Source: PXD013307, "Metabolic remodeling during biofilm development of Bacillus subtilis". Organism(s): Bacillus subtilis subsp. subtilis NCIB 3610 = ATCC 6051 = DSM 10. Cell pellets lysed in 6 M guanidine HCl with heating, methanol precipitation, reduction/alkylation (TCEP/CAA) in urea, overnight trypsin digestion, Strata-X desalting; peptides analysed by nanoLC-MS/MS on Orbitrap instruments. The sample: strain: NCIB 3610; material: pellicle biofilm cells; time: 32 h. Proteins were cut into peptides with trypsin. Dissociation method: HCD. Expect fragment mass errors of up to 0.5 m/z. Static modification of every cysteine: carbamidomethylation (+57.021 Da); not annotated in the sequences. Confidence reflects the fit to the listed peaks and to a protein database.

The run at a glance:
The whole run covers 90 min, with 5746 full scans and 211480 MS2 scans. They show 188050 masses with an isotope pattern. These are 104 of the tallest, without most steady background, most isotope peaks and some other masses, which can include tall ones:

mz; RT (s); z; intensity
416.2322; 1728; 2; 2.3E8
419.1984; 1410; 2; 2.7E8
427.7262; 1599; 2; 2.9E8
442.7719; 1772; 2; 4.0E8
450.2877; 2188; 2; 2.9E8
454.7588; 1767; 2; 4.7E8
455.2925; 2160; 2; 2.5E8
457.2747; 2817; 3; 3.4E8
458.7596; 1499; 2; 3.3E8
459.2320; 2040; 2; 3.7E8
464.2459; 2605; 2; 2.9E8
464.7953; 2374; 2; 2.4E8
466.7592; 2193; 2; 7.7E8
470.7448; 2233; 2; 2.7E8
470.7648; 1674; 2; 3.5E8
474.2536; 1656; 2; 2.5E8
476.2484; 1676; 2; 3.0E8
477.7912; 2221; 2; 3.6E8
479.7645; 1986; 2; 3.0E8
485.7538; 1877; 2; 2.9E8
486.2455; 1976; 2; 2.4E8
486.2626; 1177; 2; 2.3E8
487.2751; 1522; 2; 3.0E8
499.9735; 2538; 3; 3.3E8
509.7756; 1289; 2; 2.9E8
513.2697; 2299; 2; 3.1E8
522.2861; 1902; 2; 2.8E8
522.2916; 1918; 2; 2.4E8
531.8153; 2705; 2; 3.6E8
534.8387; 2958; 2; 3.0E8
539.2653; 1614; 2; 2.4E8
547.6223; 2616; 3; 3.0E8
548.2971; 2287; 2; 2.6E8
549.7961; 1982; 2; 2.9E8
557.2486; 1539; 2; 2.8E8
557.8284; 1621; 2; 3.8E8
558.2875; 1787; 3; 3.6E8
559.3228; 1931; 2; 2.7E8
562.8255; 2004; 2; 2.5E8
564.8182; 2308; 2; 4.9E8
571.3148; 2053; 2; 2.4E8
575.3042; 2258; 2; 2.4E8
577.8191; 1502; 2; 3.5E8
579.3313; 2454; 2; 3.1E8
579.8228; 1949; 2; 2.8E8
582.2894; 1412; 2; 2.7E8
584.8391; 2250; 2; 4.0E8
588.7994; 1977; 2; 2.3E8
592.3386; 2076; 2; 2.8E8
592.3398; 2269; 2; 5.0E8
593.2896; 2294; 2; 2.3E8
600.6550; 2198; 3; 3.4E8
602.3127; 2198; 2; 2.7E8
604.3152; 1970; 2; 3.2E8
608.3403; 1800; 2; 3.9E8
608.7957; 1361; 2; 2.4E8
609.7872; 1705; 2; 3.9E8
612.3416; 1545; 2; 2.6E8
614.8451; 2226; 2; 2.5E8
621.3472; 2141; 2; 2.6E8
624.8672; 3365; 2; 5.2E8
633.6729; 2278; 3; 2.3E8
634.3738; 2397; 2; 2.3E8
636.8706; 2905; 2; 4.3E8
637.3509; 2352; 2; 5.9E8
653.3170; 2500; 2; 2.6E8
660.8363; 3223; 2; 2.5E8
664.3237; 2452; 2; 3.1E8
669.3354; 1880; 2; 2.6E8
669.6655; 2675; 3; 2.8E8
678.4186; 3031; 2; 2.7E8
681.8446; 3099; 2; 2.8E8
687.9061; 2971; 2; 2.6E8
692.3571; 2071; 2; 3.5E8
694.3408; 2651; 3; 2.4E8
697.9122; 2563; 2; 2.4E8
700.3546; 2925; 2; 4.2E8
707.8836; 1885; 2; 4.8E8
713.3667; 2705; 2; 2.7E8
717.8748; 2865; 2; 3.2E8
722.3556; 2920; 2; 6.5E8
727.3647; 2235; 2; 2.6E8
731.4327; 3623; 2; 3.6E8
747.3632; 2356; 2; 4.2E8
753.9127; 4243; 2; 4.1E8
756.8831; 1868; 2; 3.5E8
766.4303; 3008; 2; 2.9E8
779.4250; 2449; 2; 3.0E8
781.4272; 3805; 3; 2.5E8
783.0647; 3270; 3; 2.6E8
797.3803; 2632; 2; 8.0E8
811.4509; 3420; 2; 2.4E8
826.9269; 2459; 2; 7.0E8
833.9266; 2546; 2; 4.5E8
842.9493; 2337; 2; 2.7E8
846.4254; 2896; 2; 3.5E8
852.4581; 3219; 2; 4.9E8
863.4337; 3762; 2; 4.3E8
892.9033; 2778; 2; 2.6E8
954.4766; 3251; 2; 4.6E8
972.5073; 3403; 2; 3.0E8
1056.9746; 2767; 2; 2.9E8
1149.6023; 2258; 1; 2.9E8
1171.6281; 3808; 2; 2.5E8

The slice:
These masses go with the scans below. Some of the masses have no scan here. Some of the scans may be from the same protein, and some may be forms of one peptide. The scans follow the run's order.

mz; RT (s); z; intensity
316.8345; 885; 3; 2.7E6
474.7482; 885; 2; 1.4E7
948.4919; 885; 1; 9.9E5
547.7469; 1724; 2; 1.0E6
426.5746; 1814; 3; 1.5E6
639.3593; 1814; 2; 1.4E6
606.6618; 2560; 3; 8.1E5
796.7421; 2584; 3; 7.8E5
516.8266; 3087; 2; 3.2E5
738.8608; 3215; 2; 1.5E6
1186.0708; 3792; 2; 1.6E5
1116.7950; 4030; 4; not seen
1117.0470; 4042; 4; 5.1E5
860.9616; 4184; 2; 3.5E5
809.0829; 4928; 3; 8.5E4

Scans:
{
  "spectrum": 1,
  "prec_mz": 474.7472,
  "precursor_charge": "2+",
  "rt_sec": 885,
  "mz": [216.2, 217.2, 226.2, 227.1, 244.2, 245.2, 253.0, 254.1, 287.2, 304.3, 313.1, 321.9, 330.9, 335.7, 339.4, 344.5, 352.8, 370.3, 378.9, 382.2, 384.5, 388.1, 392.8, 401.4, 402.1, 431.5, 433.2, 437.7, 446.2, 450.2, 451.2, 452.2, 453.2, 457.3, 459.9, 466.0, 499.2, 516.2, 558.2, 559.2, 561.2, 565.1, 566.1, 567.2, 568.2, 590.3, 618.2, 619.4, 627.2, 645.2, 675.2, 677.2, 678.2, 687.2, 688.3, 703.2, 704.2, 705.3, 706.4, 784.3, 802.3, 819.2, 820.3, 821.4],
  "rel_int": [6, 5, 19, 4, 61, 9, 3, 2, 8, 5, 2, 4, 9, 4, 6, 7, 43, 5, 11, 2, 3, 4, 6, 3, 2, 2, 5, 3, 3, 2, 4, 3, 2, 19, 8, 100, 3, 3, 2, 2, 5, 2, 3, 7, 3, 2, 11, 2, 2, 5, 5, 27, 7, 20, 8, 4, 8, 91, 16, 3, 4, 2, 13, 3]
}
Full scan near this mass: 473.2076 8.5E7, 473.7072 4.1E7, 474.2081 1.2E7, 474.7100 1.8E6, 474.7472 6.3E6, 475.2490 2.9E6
Assignment: FREQGSPK (very strong, 99%)
Peak labels:
- y2-18, 226.2
- y2, 244.2
- y3-18, 313.1
- y4, 388.1
- b3, 433.2
- parent-18^2, 466.0
- y5-17, 499.2
- y5, 516.2
- b4, 561.2
- a5, 590.3
- b5, 618.2
- b5 isotope, 619.4
- y6, 645.2
- b6-18, 687.2
- b6-18 isotope, 688.3
- b6, 705.3
- b6 isotope, 706.4
- b7, 802.3

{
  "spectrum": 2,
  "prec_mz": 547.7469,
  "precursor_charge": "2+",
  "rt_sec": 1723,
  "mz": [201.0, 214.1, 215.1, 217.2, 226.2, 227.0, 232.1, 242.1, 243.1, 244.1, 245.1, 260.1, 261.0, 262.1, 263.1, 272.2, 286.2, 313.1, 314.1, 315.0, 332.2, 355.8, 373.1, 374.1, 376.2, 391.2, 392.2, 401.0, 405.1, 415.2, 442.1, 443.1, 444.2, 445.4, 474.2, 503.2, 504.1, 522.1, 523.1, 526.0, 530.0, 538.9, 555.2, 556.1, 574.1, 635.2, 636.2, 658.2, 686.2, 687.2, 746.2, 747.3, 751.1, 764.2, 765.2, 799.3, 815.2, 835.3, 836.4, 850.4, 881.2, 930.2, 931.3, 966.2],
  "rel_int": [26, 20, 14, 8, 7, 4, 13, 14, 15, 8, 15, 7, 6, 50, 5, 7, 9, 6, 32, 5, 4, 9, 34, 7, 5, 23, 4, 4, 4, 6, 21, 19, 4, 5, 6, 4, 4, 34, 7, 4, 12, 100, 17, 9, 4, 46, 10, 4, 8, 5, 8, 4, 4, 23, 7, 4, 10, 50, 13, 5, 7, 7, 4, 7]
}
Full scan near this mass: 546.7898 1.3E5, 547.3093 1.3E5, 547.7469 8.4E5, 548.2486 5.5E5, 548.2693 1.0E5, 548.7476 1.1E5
Assignment: QMAELMEDK (very strong, 99%)
Peak labels:
- a2, 232.1
- b2-18, 242.1
- b2-17, 243.1
- y2-17, 245.1
- b2, 260.1
- y2, 262.1
- b3-18, 313.1
- b3-17, 314.1
- y3-18, 373.1
- y3, 391.2
- y3 isotope, 392.2
- b4-18, 442.1
- y4-18, 504.1
- y4, 522.1
- y4 isotope, 523.1
- parent-18^2, 538.9
- b5-18, 555.2
- y5, 635.2
- y5 isotope, 636.2
- b6-18, 686.2
- y6-18, 746.2
- y6, 764.2
- y6 isotope, 765.2
- b7-18, 815.2
- y7, 835.3
- y7 isotope, 836.4
- b8-18, 930.2

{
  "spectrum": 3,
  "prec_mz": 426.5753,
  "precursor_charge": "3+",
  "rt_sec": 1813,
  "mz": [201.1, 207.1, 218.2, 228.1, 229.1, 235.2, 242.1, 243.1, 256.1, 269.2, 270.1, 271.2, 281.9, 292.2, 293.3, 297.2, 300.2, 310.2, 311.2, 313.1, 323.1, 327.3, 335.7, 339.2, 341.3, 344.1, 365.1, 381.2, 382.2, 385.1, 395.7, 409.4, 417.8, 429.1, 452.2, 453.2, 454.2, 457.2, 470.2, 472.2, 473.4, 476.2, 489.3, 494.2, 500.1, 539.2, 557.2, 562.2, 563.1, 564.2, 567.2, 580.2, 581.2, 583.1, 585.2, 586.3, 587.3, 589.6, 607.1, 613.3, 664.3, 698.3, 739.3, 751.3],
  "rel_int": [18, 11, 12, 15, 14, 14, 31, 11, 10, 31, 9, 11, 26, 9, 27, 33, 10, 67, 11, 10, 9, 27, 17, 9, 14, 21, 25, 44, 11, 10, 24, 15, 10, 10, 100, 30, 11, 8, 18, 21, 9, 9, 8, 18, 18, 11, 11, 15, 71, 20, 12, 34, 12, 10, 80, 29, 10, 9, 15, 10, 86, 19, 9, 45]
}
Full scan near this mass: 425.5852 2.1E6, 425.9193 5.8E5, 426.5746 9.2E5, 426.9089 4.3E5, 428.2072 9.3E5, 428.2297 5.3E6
Assignment: IKVEDIQAAYK (very strong, 99%)
Peak labels:
- b2, 242.1
- b5^2, 293.3
- y2, 310.2
- y3, 381.2
- y3 isotope, 382.2
- y4, 452.2
- y4 isotope, 453.2
- b4, 470.2
- y5, 580.2
- y5 isotope, 581.2
- b5, 585.2
- b5 isotope, 586.3
- b6, 698.3

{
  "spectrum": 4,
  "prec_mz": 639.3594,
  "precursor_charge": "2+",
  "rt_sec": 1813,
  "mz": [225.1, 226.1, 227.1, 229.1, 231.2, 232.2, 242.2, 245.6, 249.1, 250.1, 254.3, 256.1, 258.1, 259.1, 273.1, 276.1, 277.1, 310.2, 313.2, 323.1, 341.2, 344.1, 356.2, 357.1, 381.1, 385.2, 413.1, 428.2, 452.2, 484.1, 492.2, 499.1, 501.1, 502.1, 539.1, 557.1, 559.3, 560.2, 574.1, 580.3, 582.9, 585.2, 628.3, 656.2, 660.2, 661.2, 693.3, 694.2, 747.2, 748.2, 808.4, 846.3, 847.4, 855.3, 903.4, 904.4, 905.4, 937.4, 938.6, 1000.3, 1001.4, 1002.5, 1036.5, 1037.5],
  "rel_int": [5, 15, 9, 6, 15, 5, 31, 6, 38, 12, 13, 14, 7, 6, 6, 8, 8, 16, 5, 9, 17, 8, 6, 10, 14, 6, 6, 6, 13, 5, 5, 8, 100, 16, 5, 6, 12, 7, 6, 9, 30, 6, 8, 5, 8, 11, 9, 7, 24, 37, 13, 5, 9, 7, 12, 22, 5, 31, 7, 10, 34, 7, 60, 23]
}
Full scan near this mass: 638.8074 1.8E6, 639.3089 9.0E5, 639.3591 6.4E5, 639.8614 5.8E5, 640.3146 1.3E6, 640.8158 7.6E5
Same neutral mass as scan 3, at another charge and at about the same time. Shared peaks include that scan's b2, b5, y2, y3 and y5.
Assignment: IKVEDIQAAYK (very strong, 99%)
Peak labels:
- b2-17, 225.1
- b2, 242.2
- y2, 310.2
- a3, 313.2
- b3-18, 323.1
- b3, 341.2
- y3, 381.1
- y4 or b4-18, 452.2
- y5, 580.3
- y10^2, 582.9
- b5, 585.2
- y6, 693.3
- y7, 808.4
- y8, 937.4
- y9, 1036.5
- y9 isotope, 1037.5

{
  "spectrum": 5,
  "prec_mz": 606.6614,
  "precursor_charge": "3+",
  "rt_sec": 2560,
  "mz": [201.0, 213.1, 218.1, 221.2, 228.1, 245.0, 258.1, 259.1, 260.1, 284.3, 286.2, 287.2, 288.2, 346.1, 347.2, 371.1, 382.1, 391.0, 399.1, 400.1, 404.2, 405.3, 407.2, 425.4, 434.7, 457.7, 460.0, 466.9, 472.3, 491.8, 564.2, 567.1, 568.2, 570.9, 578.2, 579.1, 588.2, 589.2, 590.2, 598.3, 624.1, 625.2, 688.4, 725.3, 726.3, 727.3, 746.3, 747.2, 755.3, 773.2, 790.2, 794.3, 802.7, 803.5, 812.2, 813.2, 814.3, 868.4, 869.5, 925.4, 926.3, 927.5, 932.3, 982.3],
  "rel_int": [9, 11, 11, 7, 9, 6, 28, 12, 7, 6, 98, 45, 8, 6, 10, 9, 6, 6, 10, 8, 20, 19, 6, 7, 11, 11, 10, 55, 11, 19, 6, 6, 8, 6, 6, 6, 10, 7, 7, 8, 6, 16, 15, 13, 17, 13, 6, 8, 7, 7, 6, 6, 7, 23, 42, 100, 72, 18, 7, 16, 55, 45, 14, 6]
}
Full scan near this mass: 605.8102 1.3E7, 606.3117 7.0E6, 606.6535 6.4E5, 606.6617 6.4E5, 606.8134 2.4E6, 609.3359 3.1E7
Assignment: ESKVEVTIPM(+15.99)TDLALR (strong, 90%)
Peak labels:
- b8-18^2, 434.7
- y8-18^2, 457.7
- y8^2, 466.9
- y4, 472.3
- y6, 688.4
- b7-18, 755.3
- b7, 773.2
- b8-18, 868.4
- b8-18 isotope, 869.5
- y8, 932.3

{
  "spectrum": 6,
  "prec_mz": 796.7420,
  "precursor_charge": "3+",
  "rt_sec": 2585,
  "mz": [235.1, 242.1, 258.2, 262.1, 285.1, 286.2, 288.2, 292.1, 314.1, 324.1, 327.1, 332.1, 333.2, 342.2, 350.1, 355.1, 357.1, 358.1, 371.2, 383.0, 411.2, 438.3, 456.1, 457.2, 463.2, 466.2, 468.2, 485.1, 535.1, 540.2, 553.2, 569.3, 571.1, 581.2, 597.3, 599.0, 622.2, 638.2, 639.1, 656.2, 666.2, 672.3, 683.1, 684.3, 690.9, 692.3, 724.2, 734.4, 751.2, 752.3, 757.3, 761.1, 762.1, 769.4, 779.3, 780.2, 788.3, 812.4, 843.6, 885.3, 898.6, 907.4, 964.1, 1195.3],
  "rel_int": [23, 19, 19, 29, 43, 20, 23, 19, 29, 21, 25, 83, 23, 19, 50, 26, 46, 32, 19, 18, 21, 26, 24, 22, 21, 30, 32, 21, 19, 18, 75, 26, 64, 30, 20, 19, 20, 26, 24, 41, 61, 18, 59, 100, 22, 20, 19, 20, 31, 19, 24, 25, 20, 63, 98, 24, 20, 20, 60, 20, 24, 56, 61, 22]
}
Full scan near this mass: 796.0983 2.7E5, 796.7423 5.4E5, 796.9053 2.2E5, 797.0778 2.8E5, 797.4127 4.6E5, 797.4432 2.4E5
Assignment: unknown

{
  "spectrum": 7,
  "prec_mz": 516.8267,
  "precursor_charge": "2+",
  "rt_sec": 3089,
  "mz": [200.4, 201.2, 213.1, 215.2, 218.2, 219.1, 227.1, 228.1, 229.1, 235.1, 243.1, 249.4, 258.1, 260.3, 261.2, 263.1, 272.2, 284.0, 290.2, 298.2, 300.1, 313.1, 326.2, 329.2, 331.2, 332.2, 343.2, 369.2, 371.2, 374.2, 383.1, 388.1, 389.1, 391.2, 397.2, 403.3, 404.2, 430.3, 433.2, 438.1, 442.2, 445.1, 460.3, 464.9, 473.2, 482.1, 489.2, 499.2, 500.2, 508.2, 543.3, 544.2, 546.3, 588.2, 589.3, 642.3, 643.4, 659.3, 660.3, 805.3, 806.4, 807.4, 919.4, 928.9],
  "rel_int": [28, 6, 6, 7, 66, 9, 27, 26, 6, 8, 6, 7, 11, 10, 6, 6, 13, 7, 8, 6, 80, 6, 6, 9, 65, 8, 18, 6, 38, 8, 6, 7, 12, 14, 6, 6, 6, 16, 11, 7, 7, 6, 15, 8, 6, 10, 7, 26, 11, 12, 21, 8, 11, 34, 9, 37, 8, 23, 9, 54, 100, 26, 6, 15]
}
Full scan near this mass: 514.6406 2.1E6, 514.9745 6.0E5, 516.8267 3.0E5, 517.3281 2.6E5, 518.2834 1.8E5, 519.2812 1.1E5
Assignment: NLYVIGLIK (very strong, 99%)
Peak labels:
- y2-17, 243.1
- y2, 260.3
- y5^2, 272.2
- b3-17, 374.2
- b3, 391.2
- y7^2, 403.3
- y4, 430.3
- b4-17, 473.2
- y5, 543.3
- y5 isotope, 544.2
- y6, 642.3
- y7, 805.3

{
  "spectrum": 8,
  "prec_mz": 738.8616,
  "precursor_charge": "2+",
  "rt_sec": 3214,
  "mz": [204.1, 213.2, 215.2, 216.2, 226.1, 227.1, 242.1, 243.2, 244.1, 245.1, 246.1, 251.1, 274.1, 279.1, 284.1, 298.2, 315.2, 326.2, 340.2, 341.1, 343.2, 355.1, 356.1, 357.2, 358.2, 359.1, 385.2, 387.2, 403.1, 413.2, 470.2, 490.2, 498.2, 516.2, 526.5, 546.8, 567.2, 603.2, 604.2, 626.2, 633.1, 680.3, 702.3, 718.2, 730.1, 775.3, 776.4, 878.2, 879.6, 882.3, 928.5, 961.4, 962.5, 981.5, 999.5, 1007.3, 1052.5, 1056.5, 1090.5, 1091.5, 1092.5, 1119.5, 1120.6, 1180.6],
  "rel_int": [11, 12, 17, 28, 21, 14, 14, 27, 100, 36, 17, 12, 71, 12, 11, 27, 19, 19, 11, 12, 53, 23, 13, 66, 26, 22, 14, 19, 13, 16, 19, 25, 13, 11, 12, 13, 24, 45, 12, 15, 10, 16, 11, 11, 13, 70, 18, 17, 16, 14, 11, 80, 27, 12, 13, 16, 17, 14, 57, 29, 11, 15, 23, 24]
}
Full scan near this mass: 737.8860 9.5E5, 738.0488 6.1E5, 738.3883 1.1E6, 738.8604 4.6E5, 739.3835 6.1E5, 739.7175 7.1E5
Assignment: SGEIEWGDLFPAR (very strong, 99%)
Peak labels:
- b3, 274.1
- y3-17, 326.2
- y3, 343.2
- b4, 387.2
- y4, 490.2
- b5-18, 498.2
- b5, 516.2
- y5, 603.2
- y5 isotope, 604.2
- b6, 702.3
- y6, 718.2
- y7, 775.3
- y7 isotope, 776.4
- y8, 961.4
- y8 isotope, 962.5
- y9, 1090.5
- y9 isotope, 1091.5

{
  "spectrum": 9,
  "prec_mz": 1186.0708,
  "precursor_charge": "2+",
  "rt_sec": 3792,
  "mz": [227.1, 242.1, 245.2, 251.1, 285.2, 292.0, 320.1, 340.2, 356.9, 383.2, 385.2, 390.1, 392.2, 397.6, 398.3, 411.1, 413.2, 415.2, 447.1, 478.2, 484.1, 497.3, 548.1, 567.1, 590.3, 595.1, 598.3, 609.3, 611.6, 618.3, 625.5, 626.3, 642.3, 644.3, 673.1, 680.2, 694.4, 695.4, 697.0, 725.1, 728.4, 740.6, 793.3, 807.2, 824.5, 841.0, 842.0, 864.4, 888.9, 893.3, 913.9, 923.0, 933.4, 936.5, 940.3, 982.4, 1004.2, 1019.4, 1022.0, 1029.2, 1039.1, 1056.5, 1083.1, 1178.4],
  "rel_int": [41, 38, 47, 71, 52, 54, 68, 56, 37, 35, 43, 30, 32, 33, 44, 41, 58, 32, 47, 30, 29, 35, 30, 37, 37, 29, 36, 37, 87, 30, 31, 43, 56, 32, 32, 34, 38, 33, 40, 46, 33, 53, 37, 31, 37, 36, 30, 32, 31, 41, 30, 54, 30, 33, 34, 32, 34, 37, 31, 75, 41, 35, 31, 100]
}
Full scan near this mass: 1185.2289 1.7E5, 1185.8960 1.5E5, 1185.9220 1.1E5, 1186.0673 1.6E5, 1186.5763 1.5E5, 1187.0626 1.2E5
Assignment: ADEPALTNEIHELMLFHIYD (weak, 60%)
Peak labels:
- b4, 413.2
- b5, 484.1
- y5, 694.4

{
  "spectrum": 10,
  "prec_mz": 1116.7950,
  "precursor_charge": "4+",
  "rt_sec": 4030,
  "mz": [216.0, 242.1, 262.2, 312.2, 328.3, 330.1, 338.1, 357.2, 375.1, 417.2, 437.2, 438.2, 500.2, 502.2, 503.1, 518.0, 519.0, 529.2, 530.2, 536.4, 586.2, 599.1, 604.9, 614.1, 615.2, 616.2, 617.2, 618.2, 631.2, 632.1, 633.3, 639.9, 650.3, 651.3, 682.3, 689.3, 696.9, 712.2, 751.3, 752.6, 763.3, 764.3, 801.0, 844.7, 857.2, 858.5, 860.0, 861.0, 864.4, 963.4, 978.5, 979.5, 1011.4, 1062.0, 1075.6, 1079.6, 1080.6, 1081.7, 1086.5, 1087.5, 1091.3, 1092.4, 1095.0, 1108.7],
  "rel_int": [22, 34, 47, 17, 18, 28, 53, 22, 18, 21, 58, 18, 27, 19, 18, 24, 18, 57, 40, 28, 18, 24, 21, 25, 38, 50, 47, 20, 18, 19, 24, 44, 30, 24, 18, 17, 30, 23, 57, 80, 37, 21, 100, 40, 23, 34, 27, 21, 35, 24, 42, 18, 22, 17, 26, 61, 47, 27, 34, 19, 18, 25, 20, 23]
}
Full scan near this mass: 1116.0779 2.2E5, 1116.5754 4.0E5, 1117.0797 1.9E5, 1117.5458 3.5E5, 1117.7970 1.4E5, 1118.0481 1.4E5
Assignment: FNLKPMDSEEAILQM(+15.99)NMLGHNFFVFTNAETNLTNVVYR (very weak, 30%); alternatively FNLKPM(+15.99)DSEEAILQMNMLGHNFFVFTNAETNLTNVVYR (very weak, 30%); alternatively FNLKPMDSEEAILQMNM(+15.99)LGHNFFVFTNAETNLTNVVYR (very weak, 25%)
Same sequence; the site is what is uncertain.
Peak labels (top candidate):
- b2, 262.2
- y2, 338.1
- b3-18, 357.2
- b3, 375.1
- y3, 437.2
- y3 isotope, 438.2
- y4, 536.4
- y10^2, 604.9
- y5-17, 633.3
- y5, 650.3
- y6, 751.3
- b22^3, 860.0
- y7, 864.4
- y8, 978.5
- y8 isotope, 979.5
- y9, 1079.6
- y9 isotope, 1080.6
- b28^3, 1086.5

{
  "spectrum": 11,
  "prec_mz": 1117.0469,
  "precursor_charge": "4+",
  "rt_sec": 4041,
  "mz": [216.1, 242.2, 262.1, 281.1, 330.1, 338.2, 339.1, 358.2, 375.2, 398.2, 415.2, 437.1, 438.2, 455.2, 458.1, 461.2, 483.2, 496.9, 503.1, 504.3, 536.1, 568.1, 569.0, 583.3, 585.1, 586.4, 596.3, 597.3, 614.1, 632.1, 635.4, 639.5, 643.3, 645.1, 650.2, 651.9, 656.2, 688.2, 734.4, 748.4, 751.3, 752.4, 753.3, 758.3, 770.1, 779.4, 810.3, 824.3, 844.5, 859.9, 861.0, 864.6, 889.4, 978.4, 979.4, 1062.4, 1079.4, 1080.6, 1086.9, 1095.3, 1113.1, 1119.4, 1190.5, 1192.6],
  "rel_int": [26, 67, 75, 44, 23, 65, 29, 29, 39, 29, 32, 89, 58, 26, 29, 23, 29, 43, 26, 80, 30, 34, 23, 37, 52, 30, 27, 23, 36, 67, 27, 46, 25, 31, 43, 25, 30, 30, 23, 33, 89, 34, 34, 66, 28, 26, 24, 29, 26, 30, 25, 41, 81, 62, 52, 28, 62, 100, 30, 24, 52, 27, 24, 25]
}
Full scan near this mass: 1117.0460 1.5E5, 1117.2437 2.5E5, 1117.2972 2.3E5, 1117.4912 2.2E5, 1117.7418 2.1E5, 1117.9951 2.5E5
Assignment: FNLKPMDSEEAILQM(+15.99)NMLGHNFFVFTNAETNLTNVVYR at M+1 (very weak, 35%); alternatively FNLKPMDSEEAILQMNM(+15.99)LGHNFFVFTNAETNLTNVVYR at M+1 (very weak, 30%); alternatively FNLKPMDSEEAILQM(+15.99)NMLGHNFFVFTNAETN(+0.98)LTNVVYR (very weak, 15%)
Peak labels (top candidate):
- b2, 262.1
- y2, 338.2
- b3-17, 358.2
- b3, 375.2
- y3, 437.1
- b4, 503.1
- y4, 536.1
- b10^2, 596.3
- y5, 650.2
- b12^2, 688.2
- y6-17, 734.4
- y6, 751.3
- y6 isotope, 752.4
- b22^3, 859.9
- y7, 864.6
- y8, 978.4
- y9, 1079.4
- y10-18, 1190.5

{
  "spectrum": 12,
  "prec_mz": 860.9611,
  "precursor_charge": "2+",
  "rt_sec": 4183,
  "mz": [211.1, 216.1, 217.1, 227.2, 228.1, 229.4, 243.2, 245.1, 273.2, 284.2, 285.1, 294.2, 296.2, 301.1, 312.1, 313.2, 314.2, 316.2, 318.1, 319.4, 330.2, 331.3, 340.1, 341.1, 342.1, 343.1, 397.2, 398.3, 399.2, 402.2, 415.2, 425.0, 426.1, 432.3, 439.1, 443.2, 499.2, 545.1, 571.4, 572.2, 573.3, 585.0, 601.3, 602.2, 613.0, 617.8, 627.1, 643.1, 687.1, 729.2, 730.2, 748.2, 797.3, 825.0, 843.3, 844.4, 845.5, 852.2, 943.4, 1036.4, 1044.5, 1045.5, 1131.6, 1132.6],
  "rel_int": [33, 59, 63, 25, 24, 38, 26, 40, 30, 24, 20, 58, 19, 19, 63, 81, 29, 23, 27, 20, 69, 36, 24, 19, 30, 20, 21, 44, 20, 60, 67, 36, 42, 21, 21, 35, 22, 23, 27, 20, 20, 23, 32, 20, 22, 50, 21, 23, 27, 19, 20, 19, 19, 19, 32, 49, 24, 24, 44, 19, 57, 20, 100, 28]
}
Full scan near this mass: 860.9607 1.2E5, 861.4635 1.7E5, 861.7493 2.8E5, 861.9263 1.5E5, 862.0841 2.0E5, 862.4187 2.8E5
Assignment: TNGGIFSTVDDLVAALK (very strong, 99%)
Peak labels:
- b2, 216.1
- y2-17, 243.2
- a3, 245.1
- b3, 273.2
- b4-18, 312.1
- y3-18 or b4-17, 313.2
- b4, 330.2
- y4, 402.2
- a5, 415.2
- b5-17, 426.1
- b5, 443.2
- y8, 844.4
- y8 isotope, 845.5
- parent-18^2, 852.2
- y9, 943.4
- y10, 1044.5
- y10 isotope, 1045.5
- y11, 1131.6
- y11 isotope, 1132.6

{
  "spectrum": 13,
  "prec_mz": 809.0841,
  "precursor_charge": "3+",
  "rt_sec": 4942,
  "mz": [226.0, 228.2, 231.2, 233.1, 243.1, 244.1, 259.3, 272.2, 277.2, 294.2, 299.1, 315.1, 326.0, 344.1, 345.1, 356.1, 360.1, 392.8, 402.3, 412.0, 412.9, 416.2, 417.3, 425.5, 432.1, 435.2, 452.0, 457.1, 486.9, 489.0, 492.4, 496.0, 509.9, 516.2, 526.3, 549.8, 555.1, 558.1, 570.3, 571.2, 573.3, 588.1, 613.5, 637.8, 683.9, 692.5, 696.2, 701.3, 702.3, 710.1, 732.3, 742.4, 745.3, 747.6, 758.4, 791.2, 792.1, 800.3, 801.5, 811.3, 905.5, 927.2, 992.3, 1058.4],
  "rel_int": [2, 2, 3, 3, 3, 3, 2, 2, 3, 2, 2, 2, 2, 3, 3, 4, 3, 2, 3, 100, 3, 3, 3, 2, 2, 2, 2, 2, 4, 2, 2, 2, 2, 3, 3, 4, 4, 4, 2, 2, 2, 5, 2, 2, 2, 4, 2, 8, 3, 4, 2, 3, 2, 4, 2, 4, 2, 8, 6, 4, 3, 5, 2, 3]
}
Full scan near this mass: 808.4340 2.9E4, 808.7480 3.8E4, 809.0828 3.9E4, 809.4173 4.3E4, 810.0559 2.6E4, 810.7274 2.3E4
Assignment: LELVAAINSNGGSTYYPDTVKGR (moderate, 65%)
Peak labels:
- b2, 243.1
- b3, 356.1
- y3, 360.1
- b5, 526.3

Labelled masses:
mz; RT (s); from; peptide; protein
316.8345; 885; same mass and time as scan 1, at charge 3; FREQGSPK; yvyD
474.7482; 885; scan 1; FREQGSPK; yvyD
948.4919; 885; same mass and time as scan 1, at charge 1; FREQGSPK; yvyD
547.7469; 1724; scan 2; QMAELMEDK; paiB
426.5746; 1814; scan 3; IKVEDIQAAYK; paiB
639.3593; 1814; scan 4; IKVEDIQAAYK; paiB
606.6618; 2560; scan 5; ESKVEVTIPM(+15.99)TDLALR; yvyD
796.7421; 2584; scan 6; no label; -
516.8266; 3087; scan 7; NLYVIGLIK; zpcG
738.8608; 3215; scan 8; SGEIEWGDLFPAR; yheE
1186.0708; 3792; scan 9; ADEPALTNEIHELMLFHIYD (uncertain); yheE, if the peptide is right
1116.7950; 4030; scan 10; FNLKPMDSEEAILQM(+15.99)NMLGHNFFVFTNAETNLTNVVYR (site uncertain); yvyD
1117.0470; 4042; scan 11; FNLKPMDSEEAILQM(+15.99)NMLGHNFFVFTNAETNLTNVVYR at M+1 (only a guess); yvyD, if the peptide is right
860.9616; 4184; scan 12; TNGGIFSTVDDLVAALK; zpcG
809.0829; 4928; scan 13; LELVAAINSNGGSTYYPDTVKGR (uncertain); -

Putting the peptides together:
- Scans 1, 5 and 10: 3 peptides of Ribosome hibernation promotion factor (yvyD, P28368). These scans cover residues 50-65, 99-106 and 139-176 of its 189 residues. Scan 11 may belong here too.
- Scans 2, 3 and 4: 2 peptides of Protease synthase and sporulation protein PAI 2 (paiB, P21341). These scans cover residues 157-167 and 194-202 of its 207 residues.
- Scans 7 and 12: 2 peptides of Nucleoside 2-deoxyribosyltransferase (zpcG, S5DTN4). These scans cover residues 130-138 and 140-156 of its 173 residues.